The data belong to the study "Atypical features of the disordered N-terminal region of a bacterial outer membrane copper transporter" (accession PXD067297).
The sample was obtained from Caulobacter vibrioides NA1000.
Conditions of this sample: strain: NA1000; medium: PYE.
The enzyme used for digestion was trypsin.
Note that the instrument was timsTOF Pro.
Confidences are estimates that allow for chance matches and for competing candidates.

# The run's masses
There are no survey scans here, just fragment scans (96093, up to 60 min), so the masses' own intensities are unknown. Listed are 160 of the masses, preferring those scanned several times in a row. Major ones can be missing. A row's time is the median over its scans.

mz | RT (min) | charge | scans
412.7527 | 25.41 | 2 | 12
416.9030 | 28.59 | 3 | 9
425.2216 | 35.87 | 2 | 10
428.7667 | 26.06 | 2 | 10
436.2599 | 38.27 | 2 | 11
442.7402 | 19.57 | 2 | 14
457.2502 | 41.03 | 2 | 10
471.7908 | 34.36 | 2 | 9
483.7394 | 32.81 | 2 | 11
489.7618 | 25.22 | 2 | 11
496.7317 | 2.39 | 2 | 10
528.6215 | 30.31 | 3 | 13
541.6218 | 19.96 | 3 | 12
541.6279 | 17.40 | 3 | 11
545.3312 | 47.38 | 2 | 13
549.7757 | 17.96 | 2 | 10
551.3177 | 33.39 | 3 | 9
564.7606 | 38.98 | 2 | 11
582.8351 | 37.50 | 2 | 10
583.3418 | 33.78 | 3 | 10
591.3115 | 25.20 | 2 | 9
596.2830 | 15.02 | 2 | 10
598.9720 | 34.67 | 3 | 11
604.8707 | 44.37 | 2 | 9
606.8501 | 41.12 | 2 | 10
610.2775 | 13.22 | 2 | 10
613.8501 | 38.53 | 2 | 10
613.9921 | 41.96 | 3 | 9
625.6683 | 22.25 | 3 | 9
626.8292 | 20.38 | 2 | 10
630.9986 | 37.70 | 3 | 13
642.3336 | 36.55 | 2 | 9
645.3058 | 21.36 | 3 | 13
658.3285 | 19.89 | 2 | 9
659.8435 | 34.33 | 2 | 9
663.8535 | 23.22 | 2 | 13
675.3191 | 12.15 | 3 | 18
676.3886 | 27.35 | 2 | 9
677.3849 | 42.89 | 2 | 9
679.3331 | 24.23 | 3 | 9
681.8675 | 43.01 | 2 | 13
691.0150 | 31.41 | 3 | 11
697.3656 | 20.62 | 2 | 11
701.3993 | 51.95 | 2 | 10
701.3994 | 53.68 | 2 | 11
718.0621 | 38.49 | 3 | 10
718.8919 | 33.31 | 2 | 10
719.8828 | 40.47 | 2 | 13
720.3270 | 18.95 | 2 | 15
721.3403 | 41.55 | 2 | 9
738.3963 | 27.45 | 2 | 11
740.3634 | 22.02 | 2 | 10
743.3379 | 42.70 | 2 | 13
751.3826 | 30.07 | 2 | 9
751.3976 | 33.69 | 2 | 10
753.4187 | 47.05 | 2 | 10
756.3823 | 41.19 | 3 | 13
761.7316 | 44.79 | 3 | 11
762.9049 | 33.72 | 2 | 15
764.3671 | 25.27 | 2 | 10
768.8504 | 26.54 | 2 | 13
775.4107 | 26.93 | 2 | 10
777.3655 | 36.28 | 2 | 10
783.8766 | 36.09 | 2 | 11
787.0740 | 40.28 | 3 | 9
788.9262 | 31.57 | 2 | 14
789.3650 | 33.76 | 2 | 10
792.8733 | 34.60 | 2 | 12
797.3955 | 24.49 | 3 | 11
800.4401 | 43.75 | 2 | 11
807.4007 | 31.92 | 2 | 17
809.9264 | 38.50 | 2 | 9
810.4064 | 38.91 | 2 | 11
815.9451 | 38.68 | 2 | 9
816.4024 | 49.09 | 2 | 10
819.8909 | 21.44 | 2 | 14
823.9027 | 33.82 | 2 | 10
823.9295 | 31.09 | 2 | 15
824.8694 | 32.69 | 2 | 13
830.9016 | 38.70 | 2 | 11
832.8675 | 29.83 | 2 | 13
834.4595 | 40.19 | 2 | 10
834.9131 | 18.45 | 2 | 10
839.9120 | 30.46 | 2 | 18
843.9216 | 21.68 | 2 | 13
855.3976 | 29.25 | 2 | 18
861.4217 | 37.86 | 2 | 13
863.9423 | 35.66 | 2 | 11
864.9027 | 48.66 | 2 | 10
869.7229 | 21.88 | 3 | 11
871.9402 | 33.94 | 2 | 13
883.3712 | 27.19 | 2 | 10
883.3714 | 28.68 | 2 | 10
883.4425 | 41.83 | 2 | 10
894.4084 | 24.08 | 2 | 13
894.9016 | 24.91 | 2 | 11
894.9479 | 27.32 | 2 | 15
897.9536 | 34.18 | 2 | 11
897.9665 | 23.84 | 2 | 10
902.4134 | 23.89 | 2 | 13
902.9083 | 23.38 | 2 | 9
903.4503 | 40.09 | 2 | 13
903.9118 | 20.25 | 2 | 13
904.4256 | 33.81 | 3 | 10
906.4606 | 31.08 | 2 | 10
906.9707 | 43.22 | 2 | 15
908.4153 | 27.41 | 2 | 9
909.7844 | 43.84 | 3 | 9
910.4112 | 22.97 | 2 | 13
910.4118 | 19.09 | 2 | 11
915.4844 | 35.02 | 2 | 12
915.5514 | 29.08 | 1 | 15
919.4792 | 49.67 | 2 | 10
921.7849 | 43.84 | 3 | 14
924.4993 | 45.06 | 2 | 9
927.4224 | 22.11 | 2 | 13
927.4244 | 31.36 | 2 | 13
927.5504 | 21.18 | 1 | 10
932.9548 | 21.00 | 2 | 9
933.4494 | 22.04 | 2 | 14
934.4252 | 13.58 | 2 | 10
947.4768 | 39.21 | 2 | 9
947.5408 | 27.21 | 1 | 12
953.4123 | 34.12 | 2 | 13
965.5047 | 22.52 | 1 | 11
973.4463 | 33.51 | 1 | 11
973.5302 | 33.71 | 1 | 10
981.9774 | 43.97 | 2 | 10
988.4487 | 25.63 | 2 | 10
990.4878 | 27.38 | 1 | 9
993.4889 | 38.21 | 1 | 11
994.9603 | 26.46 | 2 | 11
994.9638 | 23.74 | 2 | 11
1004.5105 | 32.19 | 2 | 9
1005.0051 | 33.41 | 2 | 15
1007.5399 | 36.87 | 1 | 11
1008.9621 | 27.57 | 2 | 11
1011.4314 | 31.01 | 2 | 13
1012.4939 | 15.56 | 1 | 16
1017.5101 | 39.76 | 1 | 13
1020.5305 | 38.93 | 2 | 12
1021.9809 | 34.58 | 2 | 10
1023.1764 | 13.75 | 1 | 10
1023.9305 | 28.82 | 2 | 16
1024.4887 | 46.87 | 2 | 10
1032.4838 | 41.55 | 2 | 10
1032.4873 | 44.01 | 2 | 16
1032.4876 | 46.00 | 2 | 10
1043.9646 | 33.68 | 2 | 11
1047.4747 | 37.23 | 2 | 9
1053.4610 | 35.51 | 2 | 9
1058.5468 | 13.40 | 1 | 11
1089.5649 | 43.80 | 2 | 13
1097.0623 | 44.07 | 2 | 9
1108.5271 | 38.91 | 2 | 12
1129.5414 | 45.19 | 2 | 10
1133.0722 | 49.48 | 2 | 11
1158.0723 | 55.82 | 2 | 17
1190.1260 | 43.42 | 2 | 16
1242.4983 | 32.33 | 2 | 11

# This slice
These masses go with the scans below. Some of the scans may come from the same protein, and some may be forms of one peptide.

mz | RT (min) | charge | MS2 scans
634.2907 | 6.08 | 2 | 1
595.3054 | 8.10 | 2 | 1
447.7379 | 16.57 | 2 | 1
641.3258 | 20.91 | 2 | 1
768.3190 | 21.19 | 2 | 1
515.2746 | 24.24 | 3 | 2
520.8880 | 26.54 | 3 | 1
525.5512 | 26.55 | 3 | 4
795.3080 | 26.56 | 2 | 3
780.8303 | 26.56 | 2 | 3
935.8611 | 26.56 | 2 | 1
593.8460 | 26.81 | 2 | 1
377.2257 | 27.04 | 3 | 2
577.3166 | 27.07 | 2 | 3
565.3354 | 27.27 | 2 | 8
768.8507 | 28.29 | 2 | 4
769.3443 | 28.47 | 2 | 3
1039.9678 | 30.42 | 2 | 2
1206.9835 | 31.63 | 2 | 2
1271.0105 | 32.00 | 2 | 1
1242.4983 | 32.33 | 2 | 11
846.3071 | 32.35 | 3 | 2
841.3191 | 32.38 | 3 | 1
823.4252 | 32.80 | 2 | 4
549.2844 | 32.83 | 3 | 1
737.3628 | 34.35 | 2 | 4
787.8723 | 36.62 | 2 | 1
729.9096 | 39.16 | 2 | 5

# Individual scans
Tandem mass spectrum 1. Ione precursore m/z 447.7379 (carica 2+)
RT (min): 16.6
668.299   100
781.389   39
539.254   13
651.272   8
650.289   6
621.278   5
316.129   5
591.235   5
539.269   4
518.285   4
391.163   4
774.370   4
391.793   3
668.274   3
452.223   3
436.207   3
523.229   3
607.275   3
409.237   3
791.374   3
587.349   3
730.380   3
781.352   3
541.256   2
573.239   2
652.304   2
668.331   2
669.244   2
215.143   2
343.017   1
Identified fragments: 452.223 -> y3 +YNR, 539.254 -> y4 +S, 668.299 -> y5 +E, 781.389 -> y6 +L, 650.289 -> y5-H2O, 651.272 -> y5-NH3
Top candidate: ILESYNR (99%)

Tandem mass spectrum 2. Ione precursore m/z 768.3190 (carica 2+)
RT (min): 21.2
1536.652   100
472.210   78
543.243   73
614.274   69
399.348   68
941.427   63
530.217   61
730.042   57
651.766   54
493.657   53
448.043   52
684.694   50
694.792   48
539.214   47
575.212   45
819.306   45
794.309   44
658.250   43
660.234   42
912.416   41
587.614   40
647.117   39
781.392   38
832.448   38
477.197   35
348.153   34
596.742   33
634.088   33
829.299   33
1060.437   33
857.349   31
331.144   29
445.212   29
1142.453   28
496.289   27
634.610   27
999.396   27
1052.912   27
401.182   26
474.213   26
Identified fragments: 348.153 -> y5, 477.197 -> y6 +E, 794.309 -> y9 +DMA, 472.210 -> b5, 543.243 -> b6 +A, 614.274 -> b7 +A, 857.349 -> b9 +QD, 530.217 -> y7-H2O
Top candidate: AAEAEAAQDMAEGGAGS (90%)

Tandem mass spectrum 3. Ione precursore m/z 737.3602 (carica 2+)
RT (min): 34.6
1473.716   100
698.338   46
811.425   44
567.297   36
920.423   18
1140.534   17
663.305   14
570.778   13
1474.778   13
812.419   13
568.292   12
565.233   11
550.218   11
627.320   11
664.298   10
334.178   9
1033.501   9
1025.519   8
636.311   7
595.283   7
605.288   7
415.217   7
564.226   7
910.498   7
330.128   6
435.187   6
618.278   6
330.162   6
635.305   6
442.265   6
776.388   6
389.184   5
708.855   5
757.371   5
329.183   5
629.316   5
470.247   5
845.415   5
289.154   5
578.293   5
Identified fragments: 470.247 -> y4, 567.297 -> y5 +P, 698.338 -> y6 +M, 811.425 -> y7 +I, 910.498 -> y8 +V, 1025.519 -> y9 +D, 1140.534 -> y10 +D, 570.778 -> y10 2+, 627.320 -> y11 2+ +I, 708.855 -> y12 2+ +Y, 334.178 -> b3 +GYI, 564.226 -> b5 +DD, 663.305 -> b6 +V, 776.388 -> b7 +I, 635.305 -> a6, 1473.716 -> p, 330.128 -> int. DDV
Top candidate: GYIDDVIMPHGTR (99%)

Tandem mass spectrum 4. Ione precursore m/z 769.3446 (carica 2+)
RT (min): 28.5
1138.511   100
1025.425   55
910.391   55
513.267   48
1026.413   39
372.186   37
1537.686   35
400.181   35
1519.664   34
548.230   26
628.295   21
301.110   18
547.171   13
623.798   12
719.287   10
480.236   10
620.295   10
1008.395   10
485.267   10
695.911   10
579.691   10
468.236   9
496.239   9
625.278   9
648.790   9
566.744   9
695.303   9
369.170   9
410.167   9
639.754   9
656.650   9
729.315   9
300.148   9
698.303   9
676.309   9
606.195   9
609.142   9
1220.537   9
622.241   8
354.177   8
Identified fragments: 548.230 -> y4, 695.303 -> y5 +F, 910.391 -> y7 +SQ, 1025.425 -> y8 +N[Deamidated], 1138.511 -> y9 +I, 676.309 -> y11 2+ +NV, 301.110 -> b3 +GEN, 400.181 -> b4 +V, 513.267 -> b5 +I, 628.295 -> b6 +N[Deamidated], 1008.395 -> y8-NH3, 1220.537 -> y10-NH3, 496.239 -> b5-NH3, 698.303 -> b7-NH3, 372.186 -> a4, 1537.686 -> p
Top candidate: GENVIN[Deamidated]SQFEEDR (99%)

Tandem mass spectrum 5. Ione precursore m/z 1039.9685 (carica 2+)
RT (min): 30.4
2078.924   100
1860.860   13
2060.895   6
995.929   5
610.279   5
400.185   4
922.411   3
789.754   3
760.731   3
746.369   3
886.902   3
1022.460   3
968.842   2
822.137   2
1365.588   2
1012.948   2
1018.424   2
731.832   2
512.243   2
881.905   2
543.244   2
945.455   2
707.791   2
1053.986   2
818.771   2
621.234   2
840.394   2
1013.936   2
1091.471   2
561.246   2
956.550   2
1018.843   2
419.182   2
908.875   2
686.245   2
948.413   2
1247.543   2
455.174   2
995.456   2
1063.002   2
Identified fragments: 419.182 -> y4, 561.246 -> y6 +AA, 1365.588 -> y12, 840.394 -> y15 2+ +INS, 400.185 -> b4, 1247.543 -> b11, 1860.860 -> b17, 995.456 -> b18 2+ +E, 543.244 -> y6-H2O, 610.279 -> b6-NH3, 886.902 -> b16-NH3 2+, 922.411 -> b17-NH3 2+
Top candidate: GENVINSQFEEDRAAEAEA (80%)

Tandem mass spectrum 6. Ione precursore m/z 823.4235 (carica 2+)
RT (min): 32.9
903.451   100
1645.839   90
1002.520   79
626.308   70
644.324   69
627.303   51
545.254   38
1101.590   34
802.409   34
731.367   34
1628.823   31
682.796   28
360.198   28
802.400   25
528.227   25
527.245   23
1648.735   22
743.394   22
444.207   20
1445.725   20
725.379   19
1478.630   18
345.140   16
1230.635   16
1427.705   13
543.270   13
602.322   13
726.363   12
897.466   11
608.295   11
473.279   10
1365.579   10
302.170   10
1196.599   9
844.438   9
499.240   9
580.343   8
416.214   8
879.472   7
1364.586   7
Identified fragments: 360.198 -> y4, 473.279 -> y5 +L, 602.322 -> y6 +E, 731.367 -> y7 +E, 802.409 -> y8 +A, 903.451 -> y9 +T, 1002.520 -> y10 +V, 1101.590 -> y11 +V, 1230.635 -> y12 +E, 1445.725 -> y14 +TN, 302.170 -> b3 +TVT, 416.214 -> b4 +N, 545.254 -> b5 +E, 644.324 -> b6 +V, 743.394 -> b7 +V, 844.438 -> b8 +T, 1427.705 -> y14-H2O, 527.245 -> b5-H2O, 528.227 -> b5-NH3, 626.308 -> b6-H2O, 627.303 -> b6-NH3, 725.379 -> b7-H2O, 726.363 -> b7-NH3, 897.466 -> b9-H2O, 1645.839 -> p, 345.140 -> int. TNE, 444.207 -> int. VTNE
Top candidate: TVTNEVVTAEELGGAR (99%)

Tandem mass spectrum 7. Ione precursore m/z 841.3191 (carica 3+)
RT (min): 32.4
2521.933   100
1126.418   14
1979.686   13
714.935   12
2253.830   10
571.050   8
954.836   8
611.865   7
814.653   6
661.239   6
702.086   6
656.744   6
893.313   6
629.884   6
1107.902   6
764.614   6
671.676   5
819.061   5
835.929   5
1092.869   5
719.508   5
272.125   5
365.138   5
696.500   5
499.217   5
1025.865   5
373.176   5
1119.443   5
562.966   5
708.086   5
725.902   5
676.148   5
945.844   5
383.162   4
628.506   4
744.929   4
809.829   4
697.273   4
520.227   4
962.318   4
Identified fragments: 954.836 -> y18 2+, 1979.686 -> y19 +A, 1025.865 -> y20 2+ +A, 272.125 -> b3 +AAE, 945.844 -> y18-H2O 2+, 2521.933 -> p
Top candidate: AAEAEAAQDMAEGGAGSFEGDHYEA with a potassium ion in place of a proton (+37.956 Da) (unlocalised) (40%)

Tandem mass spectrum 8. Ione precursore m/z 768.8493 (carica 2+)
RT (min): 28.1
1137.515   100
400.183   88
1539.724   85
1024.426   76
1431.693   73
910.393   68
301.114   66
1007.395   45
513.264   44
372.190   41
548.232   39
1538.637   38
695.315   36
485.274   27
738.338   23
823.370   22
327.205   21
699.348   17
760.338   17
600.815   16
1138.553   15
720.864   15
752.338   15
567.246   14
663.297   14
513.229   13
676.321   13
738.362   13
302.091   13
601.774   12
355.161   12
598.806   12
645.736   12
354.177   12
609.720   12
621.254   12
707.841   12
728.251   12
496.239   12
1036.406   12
Compared with scan 4, the neutral mass is about 0.99 Da lighter. Shared peaks include scan 4's b3, b4, b5, y4 and y7. Shifted by that mass: scan 4's y8 to 1024.426, y9 to 1137.515.
Identified fragments: 548.232 -> y4, 823.370 -> y6 +QF, 910.393 -> y7 +S, 1024.426 -> y8 +N, 1137.515 -> y9 +I, 301.114 -> b3 +GEN, 400.183 -> b4 +V, 513.264 -> b5 +I, 1007.395 -> y8-NH3, 496.239 -> b5-NH3, 372.190 -> a4, 485.274 -> a5, 760.338 -> p-NH3 2+, 327.205 -> int. NVI
Top candidate: GENVINSQFEEDR (99%)

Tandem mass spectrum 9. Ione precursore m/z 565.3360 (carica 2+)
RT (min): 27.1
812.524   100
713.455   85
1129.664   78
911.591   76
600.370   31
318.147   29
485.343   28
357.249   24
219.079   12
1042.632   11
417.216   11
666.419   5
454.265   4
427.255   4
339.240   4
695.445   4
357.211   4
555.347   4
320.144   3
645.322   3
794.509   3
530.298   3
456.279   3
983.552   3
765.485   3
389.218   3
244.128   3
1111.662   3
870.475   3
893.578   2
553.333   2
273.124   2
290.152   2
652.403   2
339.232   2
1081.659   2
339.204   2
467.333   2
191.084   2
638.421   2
Identified fragments: 357.249 -> y3 +PIK, 485.343 -> y4 +K, 600.370 -> y5 +D, 713.455 -> y6 +L, 812.524 -> y7 +V, 911.591 -> y8 +V, 1042.632 -> y9 +M, 219.079 -> b2 +SM, 318.147 -> b3 +V, 417.216 -> b4 +V, 530.298 -> b5 +L, 645.322 -> b6 +D, 870.475 -> b8 +KP, 983.552 -> b9 +I, 339.240 -> y3-H2O, 467.333 -> y4-H2O, 695.445 -> y6-H2O, 794.509 -> y7-H2O, 893.578 -> y8-H2O, 191.084 -> a2, 290.152 -> a3, 389.218 -> a4, 1129.664 -> p, 244.128 -> int. DK, 357.211 -> int. LDK, 427.255 -> int. VVLD, 454.265 -> int. LDKP, 456.279 -> int. VLDK
Top candidate: SMVVLDKPIK (99%)

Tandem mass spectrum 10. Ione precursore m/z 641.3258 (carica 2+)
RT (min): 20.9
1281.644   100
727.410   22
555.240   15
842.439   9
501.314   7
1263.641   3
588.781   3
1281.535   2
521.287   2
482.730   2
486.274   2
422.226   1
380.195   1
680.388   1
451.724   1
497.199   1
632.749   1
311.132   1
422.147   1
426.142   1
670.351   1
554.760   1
Identified fragments: 501.314 -> y5, 727.410 -> y7 +PE, 842.439 -> y8 +D, 521.287 -> y10 2+ +AK, 555.240 -> b5, 1281.644 -> p
Top candidate: [Gln->pyro-Glu]-QEAKDPEALAAR (90%)

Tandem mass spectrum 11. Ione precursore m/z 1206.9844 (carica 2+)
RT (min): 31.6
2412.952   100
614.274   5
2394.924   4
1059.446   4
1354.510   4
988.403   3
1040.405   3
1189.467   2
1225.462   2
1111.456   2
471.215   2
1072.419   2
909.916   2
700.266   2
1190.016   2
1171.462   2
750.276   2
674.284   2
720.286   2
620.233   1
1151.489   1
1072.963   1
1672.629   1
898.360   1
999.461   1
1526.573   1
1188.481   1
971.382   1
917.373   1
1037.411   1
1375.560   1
Relative to scan 2, the neutral mass is about 877.33 Da heavier. Shared peaks include that scan's b7. Moved by the same mass: that scan's y5 to 1225.462 (y12 here), y6 to 1354.510 (y13 here).
Identified fragments: 620.233 -> y5, 1040.405 -> y9, 1225.462 -> y12 +GGA, 1354.510 -> y13 +E, 971.382 -> y19 2+, 1171.462 -> y23 2+, 614.274 -> b7, 988.403 -> b10 +QDM, 1059.446 -> b11 +A, 1188.481 -> b12 +E, 2412.952 -> p
Top candidate: AAEAEAAQDMAEGGAGSFEGDHYE (90%)

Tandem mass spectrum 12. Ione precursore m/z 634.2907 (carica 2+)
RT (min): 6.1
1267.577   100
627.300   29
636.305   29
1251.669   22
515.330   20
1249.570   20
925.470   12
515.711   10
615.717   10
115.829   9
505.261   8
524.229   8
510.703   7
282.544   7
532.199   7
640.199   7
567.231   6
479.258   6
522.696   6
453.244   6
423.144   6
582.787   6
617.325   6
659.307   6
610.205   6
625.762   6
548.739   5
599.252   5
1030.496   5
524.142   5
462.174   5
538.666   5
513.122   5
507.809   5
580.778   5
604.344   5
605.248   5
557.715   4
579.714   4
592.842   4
Identified fragments: none made
Top candidate: not identified

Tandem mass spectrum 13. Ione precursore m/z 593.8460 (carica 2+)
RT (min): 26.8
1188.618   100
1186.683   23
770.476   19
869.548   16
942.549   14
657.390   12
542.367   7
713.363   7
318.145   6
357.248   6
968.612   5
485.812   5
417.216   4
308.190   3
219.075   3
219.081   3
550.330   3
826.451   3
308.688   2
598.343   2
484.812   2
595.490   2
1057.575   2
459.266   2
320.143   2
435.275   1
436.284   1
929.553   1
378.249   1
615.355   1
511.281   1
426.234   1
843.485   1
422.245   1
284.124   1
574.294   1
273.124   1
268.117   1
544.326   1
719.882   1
Against scan 9, this peptide measures about 57.02 Da heavier. Recurring here: that scan's b2, b3, b4 and y3. Shifted by that mass: that scan's y4 to 542.367, y5 to 657.390, y6 to 770.476, y7 to 869.548, y8 to 968.612.
Identified fragments: 357.248 -> y3 +PIK, 542.367 -> y4 +K[Carbamidomethyl], 657.390 -> y5 +D, 770.476 -> y6 +L, 869.548 -> y7 +V, 435.275 -> y7 2+, 968.612 -> y8 +V, 484.812 -> y8 2+, 550.330 -> y9 2+ +M, 219.081 -> b2 +SM, 318.145 -> b3 +V, 417.216 -> b4 +V, 1186.683 -> p
Top candidate: SMVVLDK[Carbamidomethyl]PIK (75%)

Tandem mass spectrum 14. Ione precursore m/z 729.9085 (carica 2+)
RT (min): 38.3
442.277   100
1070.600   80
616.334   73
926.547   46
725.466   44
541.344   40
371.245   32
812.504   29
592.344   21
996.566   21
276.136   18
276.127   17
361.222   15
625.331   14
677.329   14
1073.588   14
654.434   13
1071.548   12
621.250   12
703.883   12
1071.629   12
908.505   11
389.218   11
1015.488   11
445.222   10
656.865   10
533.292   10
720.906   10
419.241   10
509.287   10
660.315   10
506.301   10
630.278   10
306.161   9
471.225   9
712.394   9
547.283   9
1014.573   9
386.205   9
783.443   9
Identified fragments: 371.245 -> y3 +PVR, 442.277 -> y4 +A, 541.344 -> y5 +V, 654.434 -> y6 +L, 725.466 -> y7 +A, 812.504 -> y8 +S, 926.547 -> y9 +N, 1070.600 -> y11 +GS, 592.344 -> y12 2+ +I, 276.136 -> b3 +GAF, 389.218 -> b4 +I, 996.566 -> y10-NH3, 656.865 -> y13-H2O 2+, 630.278 -> b7-NH3, 1071.548 -> b12-NH3, 361.222 -> a4, 720.906 -> p-H2O 2+, 386.205 -> int. NSAL
Top candidate: GAFIGSNSALVAPVR (99%)

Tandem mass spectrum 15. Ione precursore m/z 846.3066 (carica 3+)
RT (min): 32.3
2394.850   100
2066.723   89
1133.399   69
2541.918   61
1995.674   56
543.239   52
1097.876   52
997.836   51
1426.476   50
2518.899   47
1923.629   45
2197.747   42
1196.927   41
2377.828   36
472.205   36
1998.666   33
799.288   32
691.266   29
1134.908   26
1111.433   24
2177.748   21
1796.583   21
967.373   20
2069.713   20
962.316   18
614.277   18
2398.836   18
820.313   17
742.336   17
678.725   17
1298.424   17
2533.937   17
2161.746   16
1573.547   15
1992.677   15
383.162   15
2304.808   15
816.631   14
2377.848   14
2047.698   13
Compared with scan 2, the neutral mass is about 1001.27 Da heavier. Recurring here: scan 2's b5, b6 and b7.
Identified fragments: 691.266 -> y6, 820.313 -> y7 +E, 967.373 -> y8 +F, 1111.433 -> y10 +GS, 1923.629 -> y18, 962.316 -> y18 2+, 997.836 -> y19 2+ +A, 1097.876 -> y21 2+ +EA, 1133.399 -> y22 2+ +A, 2394.850 -> y23 +E, 472.205 -> b5, 543.239 -> b6 +A, 614.277 -> b7 +A, 742.336 -> b8 +Q, 1298.424 -> b13, 1426.476 -> b15 +GA, 2047.698 -> y20-H2O, 2377.828 -> y23-NH3
Top candidate: AAEAEAAQDMAEGGAGSFEGDHYEA with an iron(III) ion in place of three protons (+52.911 Da); the site is not settled (90%)

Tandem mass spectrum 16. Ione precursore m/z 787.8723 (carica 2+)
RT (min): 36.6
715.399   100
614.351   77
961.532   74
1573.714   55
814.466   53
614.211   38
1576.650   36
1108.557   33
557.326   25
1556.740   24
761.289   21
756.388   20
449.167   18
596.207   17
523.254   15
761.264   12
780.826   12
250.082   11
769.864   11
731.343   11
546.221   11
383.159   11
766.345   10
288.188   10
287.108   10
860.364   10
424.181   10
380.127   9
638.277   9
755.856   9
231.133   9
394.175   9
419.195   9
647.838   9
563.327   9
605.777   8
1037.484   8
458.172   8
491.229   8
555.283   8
Identified fragments: 557.326 -> y5, 614.351 -> y6 +G, 715.399 -> y7 +T, 814.466 -> y8 +V, 961.532 -> y9 +F, 1108.557 -> y10 +M[Oxidation], 614.211 -> b5, 761.289 -> b6 +F, 860.364 -> b7 +V, 449.167 -> b4-H2O, 596.207 -> b5-H2O, 458.172 -> int. YM[Oxidation]F
Top candidate: DTSYM[Oxidation]FVTGPDVVK (90%)

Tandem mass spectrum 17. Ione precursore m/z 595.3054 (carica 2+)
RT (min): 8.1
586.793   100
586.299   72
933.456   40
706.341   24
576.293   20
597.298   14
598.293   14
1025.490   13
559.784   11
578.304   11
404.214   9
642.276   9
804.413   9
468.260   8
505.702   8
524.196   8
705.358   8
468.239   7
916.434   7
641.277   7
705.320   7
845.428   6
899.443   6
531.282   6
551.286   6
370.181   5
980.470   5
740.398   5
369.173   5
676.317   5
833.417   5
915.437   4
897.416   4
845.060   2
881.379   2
Identified fragments: 404.214 -> y3 +EQK, 576.293 -> y5 +AT, 804.413 -> y7 +VE, 933.456 -> y8 +E, 531.282 -> y9 2+ +K, 915.437 -> b8, 916.434 -> y8-NH3, 369.173 -> b3-NH3, 468.239 -> b4-NH3, 597.298 -> b5-NH3, 897.416 -> b8-H2O, 1025.490 -> b9-H2O, 586.299 -> p-H2O 2+, 586.793 -> p-NH3 2+
Top candidate: QKEVEATEQK (99%)

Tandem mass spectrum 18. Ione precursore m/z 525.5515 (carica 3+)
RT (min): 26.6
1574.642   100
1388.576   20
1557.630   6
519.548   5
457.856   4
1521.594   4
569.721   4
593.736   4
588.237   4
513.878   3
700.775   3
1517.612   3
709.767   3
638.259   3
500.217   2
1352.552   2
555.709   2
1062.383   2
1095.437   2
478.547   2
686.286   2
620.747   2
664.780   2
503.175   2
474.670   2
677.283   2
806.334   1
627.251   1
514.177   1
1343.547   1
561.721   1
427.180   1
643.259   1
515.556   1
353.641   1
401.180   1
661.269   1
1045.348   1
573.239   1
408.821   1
Identified fragments: 474.670 -> y7 2+, 1062.383 -> y8 +N, 588.237 -> y9 2+ +I, 1388.576 -> y11 +NV, 1517.612 -> y12 +E, 401.180 -> y3-H2O, 1045.348 -> y8-NH3, 686.286 -> y11-NH3 2+, 519.548 -> p-H2O 3+, 1574.642 -> p
Top candidate: GENVINSQFEEDR plus a calcium ion in place of two protons (+37.947 Da), site not determined (40%)

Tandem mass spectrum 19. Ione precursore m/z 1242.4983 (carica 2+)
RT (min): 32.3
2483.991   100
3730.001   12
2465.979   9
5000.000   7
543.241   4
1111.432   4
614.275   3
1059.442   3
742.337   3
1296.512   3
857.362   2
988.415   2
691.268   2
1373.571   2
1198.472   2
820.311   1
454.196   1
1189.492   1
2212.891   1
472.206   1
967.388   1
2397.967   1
Relative to scan 15, the neutral mass is about 52.92 Da lighter. Recurring here: scan 15's b5, b6, b7, b8, y6, y7, y8 and y10. Shifted by that mass: that scan's b15 to 1373.571.
Identified fragments: 691.268 -> y6, 820.311 -> y7 +E, 967.388 -> y8 +F, 1111.432 -> y10 +GS, 1296.512 -> y13 +GGA, 2212.891 -> y22, 472.206 -> b5, 543.241 -> b6 +A, 614.275 -> b7 +A, 742.337 -> b8 +Q, 857.362 -> b9 +D, 988.415 -> b10 +M, 1059.442 -> b11 +A, 1373.571 -> b15, 1198.472 -> y24-NH3 2+, 454.196 -> b5-H2O, 2483.991 -> p
Top candidate: AAEAEAAQDMAEGGAGSFEGDHYEA (99%)

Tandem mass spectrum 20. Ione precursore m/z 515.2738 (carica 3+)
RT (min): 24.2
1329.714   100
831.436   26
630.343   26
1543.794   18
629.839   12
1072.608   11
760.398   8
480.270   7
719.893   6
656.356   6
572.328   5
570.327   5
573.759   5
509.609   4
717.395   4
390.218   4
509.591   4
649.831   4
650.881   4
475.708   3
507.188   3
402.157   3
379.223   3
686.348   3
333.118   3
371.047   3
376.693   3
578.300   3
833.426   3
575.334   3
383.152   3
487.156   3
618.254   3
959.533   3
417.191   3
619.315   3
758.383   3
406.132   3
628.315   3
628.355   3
Identified fragments: 760.398 -> y7, 831.436 -> y8 +A, 959.533 -> y9 +K, 480.270 -> y9 2+, 1072.608 -> y10 +I, 572.328 -> y11 2+ +A, 629.839 -> y12 2+ +D, 1329.714 -> y13 +A, 578.300 -> b12 2+, 656.356 -> y13-H2O 2+, 383.152 -> b4-H2O, 619.315 -> b13-NH3 2+, 509.591 -> p-NH3 3+
Top candidate: DVADAIKAEGGKVDR (99%)

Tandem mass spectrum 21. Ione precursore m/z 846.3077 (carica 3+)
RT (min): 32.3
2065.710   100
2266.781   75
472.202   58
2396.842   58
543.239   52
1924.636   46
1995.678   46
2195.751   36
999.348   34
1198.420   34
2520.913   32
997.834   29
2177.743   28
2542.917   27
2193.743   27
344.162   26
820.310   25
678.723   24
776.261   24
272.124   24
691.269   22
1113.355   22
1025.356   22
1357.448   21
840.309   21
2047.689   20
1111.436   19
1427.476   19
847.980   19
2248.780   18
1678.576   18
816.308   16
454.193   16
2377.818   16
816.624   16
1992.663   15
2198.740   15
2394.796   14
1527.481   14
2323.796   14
Identified fragments: 691.269 -> y6, 820.310 -> y7 +E, 1111.436 -> y10 +GSF, 997.834 -> y19 2+, 2065.710 -> y20 +A, 2394.796 -> y23 +EAE, 272.124 -> b3 +AAE, 472.202 -> b5 +AE, 543.239 -> b6 +A, 2047.689 -> y20-H2O, 2177.743 -> y21-NH3, 2248.780 -> y22-NH3, 2377.818 -> y23-NH3, 454.193 -> b5-H2O, 840.309 -> p-H2O 3+
Top candidate: AAEAEAAQDMAEGGAGSFEGDHYEA plus an iron(III) ion in place of three protons (+52.911 Da), site not determined (40%)

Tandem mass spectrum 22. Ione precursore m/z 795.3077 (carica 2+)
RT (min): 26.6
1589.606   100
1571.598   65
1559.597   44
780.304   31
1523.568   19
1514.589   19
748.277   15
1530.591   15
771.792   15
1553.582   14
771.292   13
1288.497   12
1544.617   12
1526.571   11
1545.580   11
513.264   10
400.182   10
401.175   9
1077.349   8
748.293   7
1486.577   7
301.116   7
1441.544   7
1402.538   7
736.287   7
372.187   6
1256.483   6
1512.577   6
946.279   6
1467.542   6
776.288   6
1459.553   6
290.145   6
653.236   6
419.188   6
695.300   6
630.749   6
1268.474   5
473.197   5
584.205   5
Identified fragments: 290.145 -> y2 +DR, 419.188 -> y3 +E, 1077.349 -> y8, 301.116 -> b3 +GEN, 400.182 -> b4 +V, 513.264 -> b5 +I, 401.175 -> y3-H2O, 946.279 -> y7-NH3, 1514.589 -> y12-H2O, 372.187 -> a4, 1589.606 -> p
Top candidate: GENVINSQFEEDR, carrying an iron(III) ion in place of three protons (+52.911 Da) at an undetermined site (40%)

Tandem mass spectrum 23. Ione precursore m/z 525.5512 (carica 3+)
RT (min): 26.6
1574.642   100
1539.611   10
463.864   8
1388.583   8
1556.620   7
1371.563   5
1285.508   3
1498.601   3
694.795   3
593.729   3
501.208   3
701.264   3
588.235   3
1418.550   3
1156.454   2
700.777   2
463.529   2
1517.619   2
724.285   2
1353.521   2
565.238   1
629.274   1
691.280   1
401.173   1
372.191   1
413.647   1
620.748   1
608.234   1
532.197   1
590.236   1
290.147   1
Identified fragments: 290.147 -> y2 +DR, 588.235 -> y9 2+, 1388.583 -> y11 +NV, 694.795 -> y11 2+, 1517.619 -> y12 +E, 1156.454 -> b10, 1285.508 -> b11 +E, 1371.563 -> y11-NH3, 1574.642 -> p
Top candidate: GENVINSQFEEDR with a calcium ion in place of two protons (+37.947 Da); the site is not settled (40%)

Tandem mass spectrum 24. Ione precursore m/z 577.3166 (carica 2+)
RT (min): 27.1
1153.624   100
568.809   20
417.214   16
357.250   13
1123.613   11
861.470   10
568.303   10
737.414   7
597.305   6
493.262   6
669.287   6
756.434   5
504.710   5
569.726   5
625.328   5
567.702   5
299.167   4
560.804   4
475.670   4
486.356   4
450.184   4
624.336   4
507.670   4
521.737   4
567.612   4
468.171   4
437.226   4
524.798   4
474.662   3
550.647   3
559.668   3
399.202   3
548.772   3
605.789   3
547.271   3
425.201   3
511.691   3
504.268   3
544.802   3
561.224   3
Compared with scan 9, this peptide measures about 23.96 Da heavier. Shared peaks include that scan's b4 and y3. Moved by the same mass: that scan's b6 to 669.287, y5 to 624.336, y6 to 737.414.
Identified fragments: 357.250 -> y3 +PIK, 624.336 -> y5 +D[Cation:Al]K, 737.414 -> y6 +L, 417.214 -> b4, 669.287 -> b6 +LD[Cation:Al], 504.268 -> b9 2+ +KPI, 524.798 -> y9-H2O 2+, 399.202 -> b4-H2O, 568.303 -> p-H2O 2+, 568.809 -> p-NH3 2+, 1153.624 -> p
Top candidate: SMVVLDKPIK, carrying an aluminium ion in place of three protons (+23.958 Da) at an undetermined site (90%)

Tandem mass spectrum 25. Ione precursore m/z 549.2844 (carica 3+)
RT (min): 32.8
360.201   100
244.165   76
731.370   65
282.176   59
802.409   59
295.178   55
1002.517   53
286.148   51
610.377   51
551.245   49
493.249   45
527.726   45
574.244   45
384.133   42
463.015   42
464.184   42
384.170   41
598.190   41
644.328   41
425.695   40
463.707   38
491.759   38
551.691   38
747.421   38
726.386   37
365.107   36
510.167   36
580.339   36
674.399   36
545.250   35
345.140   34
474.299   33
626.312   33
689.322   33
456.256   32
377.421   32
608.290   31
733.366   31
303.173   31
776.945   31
Same neutral mass as scan 6, in a different charge state and at about the same time. The peaks in common include that scan's b5, b6, y4, y7, y8 and y10.
Identified fragments: 303.173 -> y3 +GAR, 360.201 -> y4 +G, 731.370 -> y7 +EEL, 802.409 -> y8 +A, 1002.517 -> y10 +VT, 545.250 -> b5, 644.328 -> b6 +V, 286.148 -> y3-NH3, 456.256 -> y5-NH3, 493.249 -> y10-NH3 2+, 626.312 -> b6-H2O, 345.140 -> int. TNE
Top candidate: TVTNEVVTAEELGGAR (90%)

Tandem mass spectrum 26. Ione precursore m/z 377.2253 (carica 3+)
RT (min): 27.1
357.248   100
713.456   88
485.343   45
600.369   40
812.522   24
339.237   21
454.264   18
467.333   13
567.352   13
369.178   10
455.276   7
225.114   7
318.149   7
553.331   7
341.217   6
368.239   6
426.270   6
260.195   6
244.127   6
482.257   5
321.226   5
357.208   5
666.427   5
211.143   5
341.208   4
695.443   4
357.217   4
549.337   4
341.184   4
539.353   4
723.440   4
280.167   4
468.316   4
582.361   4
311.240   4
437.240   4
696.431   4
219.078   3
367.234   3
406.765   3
Same neutral mass as scan 9, at another charge and at about the same time. Shared peaks include scan 9's b2, b3, y3, y4, y5, y6 and y7.
Identified fragments: 260.195 -> y2 +IK, 357.248 -> y3 +P, 485.343 -> y4 +K, 600.369 -> y5 +D, 713.456 -> y6 +L, 812.522 -> y7 +V, 406.765 -> y7 2+, 219.078 -> b2 +SM, 318.149 -> b3 +V, 339.237 -> y3-H2O, 467.333 -> y4-H2O, 468.316 -> y4-NH3, 582.361 -> y5-H2O, 695.443 -> y6-H2O, 696.431 -> y6-NH3, 211.143 -> int. PI, 244.127 -> int. DK, 454.264 -> int. LDKP
Top candidate: SMVVLDKPIK (99%)

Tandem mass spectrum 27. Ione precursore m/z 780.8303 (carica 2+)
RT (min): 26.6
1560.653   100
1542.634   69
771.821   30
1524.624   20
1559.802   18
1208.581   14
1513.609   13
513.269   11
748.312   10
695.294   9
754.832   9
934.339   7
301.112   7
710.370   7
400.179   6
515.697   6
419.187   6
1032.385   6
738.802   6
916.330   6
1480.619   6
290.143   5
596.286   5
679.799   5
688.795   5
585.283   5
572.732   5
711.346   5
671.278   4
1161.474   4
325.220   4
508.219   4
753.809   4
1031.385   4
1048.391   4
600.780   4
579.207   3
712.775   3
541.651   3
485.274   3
Against scan 8, this peptide measures about 23.96 Da heavier. Recurring here: scan 8's b3, b4 and b5. Moved by the same mass: scan 8's y7 to 934.339, y8 to 1048.391, y9 to 1161.474.
Identified fragments: 290.143 -> y2 +DR, 419.187 -> y3 +E, 934.339 -> y7, 1048.391 -> y8 +N, 1161.474 -> y9 +I, 301.112 -> b3 +GEN, 400.179 -> b4 +V, 513.269 -> b5 +I, 916.330 -> y7-H2O, 515.697 -> y8-H2O 2+, 572.732 -> y9-NH3 2+, 771.821 -> p-H2O 2+
Top candidate: GENVINSQFEEDR and an aluminium ion in place of three protons (+23.958 Da), position not fixed by the fragments (90%)

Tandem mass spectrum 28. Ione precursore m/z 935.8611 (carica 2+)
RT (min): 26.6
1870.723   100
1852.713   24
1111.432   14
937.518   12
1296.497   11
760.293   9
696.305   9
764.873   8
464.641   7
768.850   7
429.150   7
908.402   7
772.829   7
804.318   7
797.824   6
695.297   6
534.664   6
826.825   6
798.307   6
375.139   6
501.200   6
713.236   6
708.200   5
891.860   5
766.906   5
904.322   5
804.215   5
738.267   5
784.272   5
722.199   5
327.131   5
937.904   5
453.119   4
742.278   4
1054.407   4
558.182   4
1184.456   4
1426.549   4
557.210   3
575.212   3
Against scan 19, this peptide measures about 613.27 Da lighter. Recurring here: scan 19's y10 and y13. Moved by the same mass: scan 19's b10 to 375.139 (b3 here), b15 to 760.293 (b8 here).
Identified fragments: 1054.407 -> y9, 1111.432 -> y10 +G, 1296.497 -> y13 +GGA, 375.139 -> b3 +QDM, 575.212 -> b5 +AE, 760.293 -> b8 +GGA, 826.825 -> b16 2+, 501.200 -> y4-H2O, 429.150 -> b4-NH3, 557.210 -> b5-H2O, 558.182 -> b5-NH3, 742.278 -> b8-H2O, 1870.723 -> p
Top candidate: QDMAEGGAGSFEGDHYEA (90%)

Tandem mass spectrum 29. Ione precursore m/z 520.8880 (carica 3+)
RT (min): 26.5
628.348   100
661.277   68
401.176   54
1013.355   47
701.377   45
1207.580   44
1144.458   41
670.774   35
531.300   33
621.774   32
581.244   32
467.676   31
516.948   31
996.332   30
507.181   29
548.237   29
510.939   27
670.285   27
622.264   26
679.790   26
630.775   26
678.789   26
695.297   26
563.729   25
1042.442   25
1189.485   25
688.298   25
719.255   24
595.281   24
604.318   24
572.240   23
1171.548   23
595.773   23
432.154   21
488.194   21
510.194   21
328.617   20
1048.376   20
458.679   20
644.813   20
Identified fragments: 719.255 -> y5, 467.676 -> y7 2+ +SQ, 1048.376 -> y8 +N, 581.244 -> y9 2+ +I, 630.775 -> y10 2+ +V, 401.176 -> y3-H2O, 458.679 -> y7-H2O 2+, 1144.458 -> y9-NH3, 572.240 -> y9-H2O 2+, 621.774 -> y10-H2O 2+, 622.264 -> y10-NH3 2+, 678.789 -> y11-H2O 2+
Top candidate: GENVINSQFEEDR with an aluminium ion in place of three protons (+23.958 Da); the site is not settled (40%)

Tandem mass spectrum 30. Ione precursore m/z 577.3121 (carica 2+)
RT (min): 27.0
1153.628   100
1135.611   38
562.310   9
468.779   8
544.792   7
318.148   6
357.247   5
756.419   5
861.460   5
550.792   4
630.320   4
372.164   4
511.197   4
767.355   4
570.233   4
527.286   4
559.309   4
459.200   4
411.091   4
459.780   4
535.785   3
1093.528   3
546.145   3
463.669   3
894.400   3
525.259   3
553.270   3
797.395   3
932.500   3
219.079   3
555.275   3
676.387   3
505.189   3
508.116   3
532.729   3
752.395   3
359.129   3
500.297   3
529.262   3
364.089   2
Identified fragments: none made
Top candidate: no reliable match

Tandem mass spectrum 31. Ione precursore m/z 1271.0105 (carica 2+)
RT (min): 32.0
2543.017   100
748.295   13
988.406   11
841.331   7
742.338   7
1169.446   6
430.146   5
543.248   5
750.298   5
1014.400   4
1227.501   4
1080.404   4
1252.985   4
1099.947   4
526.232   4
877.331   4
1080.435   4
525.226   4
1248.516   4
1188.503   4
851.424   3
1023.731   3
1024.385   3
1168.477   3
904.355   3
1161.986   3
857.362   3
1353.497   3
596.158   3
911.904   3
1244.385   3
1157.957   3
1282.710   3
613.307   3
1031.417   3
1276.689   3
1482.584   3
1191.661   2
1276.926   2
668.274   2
Relative to scan 19, the neutral mass is about 57.02 Da heavier. The peaks in common include scan 19's b6, b8, b9 and b10. Shifted by that mass: scan 19's y6 to 748.295, y7 to 877.331, y10 to 1168.477.
Identified fragments: 748.295 -> y6, 877.331 -> y7 +E, 1024.385 -> y8 +F, 1168.477 -> y10 +GS, 1482.584 -> y14, 1099.947 -> y21 2+, 543.248 -> b6, 742.338 -> b8 +AQ, 857.362 -> b9 +D, 988.406 -> b10 +M, 1188.503 -> b12 +AE, 1080.435 -> b22 2+, 1161.986 -> b23 2+ +Y, 668.274 -> y13-H2O 2+, 525.226 -> b6-H2O, 1227.501 -> b13-H2O
Top candidate: AAEAEAAQDMAEGGAGSFEGDH[Carbamidomethyl]YEA (70%)

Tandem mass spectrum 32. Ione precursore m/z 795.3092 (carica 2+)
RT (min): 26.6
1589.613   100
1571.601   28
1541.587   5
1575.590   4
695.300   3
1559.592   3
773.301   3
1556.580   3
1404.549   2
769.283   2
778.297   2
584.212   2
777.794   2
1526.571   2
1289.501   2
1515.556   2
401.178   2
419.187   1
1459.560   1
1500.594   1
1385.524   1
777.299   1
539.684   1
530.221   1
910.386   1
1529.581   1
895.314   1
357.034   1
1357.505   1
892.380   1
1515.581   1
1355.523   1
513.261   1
Identified fragments: none made
Top candidate: unassigned

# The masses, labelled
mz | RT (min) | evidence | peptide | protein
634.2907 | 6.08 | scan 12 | unknown | -
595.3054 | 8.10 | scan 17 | QKEVEATEQK | OmpH-like outer membrane protein (A0A0H3C992)
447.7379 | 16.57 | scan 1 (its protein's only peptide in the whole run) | ILESYNR | tauC (rests on one peptide)
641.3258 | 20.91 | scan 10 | [Gln->pyro-Glu]-QEAKDPEALAAR | Propionyl-CoA carboxylase beta chain (A0A0H3CB02)
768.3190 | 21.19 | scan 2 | AAEAEAAQDMAEGGAGS | rplI
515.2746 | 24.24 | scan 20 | DVADAIKAEGGKVDR | rplI
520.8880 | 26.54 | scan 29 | GENVINSQFEEDR with an aluminium ion in place of three protons (+23.958 Da); the site is not settled (only a guess) | rplI, if the peptide is right
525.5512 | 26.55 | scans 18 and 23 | GENVINSQFEEDR, carrying a calcium ion in place of two protons (+37.947 Da) at an undetermined site (only a guess) | rplI, if the peptide is right
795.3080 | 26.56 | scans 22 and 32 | GENVINSQFEEDR plus an iron(III) ion in place of three protons (+52.911 Da), site not determined (only a guess) | rplI, if the peptide is right
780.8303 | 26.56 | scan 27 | GENVINSQFEEDR and an aluminium ion in place of three protons (+23.958 Da), position not fixed by the fragments | rplI
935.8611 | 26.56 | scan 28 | QDMAEGGAGSFEGDHYEA | rplI
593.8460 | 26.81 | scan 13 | SMVVLDK[Carbamidomethyl]PIK (uncertain) | rplI, if the peptide is right
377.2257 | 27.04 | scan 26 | SMVVLDKPIK | rplI
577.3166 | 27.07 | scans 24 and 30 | SMVVLDKPIK plus an aluminium ion in place of three protons (+23.958 Da), site not determined | rplI
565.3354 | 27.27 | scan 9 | SMVVLDKPIK | rplI
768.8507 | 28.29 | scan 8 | GENVINSQFEEDR | rplI
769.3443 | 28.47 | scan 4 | GENVIN[Deamidated]SQFEEDR | rplI
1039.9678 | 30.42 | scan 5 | GENVINSQFEEDRAAEAEA (uncertain) | rplI, if the peptide is right
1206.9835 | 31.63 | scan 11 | AAEAEAAQDMAEGGAGSFEGDHYE | rplI
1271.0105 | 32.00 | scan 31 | AAEAEAAQDMAEGGAGSFEGDH[Carbamidomethyl]YEA (uncertain) | rplI, if the peptide is right
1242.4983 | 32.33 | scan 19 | AAEAEAAQDMAEGGAGSFEGDHYEA | rplI
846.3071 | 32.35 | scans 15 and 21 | AAEAEAAQDMAEGGAGSFEGDHYEA, carrying an iron(III) ion in place of three protons (+52.911 Da) at an undetermined site | rplI
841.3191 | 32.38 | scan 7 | AAEAEAAQDMAEGGAGSFEGDHYEA plus a potassium ion in place of a proton (+37.956 Da), site not determined (only a guess) | rplI, if the peptide is right
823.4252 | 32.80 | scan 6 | TVTNEVVTAEELGGAR | Propionyl-CoA carboxylase beta chain (A0A0H3CB02)
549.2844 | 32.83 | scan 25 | TVTNEVVTAEELGGAR | Propionyl-CoA carboxylase beta chain (A0A0H3CB02)
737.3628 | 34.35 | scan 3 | GYIDDVIMPHGTR | Propionyl-CoA carboxylase beta chain (A0A0H3CB02)
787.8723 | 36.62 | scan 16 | DTSYM[Oxidation]FVTGPDVVK | Propionyl-CoA carboxylase beta chain (A0A0H3CB02)
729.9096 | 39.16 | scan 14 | GAFIGSNSALVAPVR | glmU

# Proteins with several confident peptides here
- Scans 2, 4, 8, 9, 11, 15, 19, 20, 24, 26, 27 and 28: 7 peptides of Large ribosomal subunit protein bL9 (rplI, B8GVN4). These scans cover residues 97-121 and 157-194 of its 194 residues. Scans 5, 7, 13, 18, 21, 22, 23, 29 and 31 may belong here too.
- Scans 3, 6, 10, 16 and 25: 4 peptides of Propionyl-CoA carboxylase beta chain (CCNA_02054, A0A0H3CB02). These scans cover residues 186-215, 442-453 and 471-483 of its 510 residues.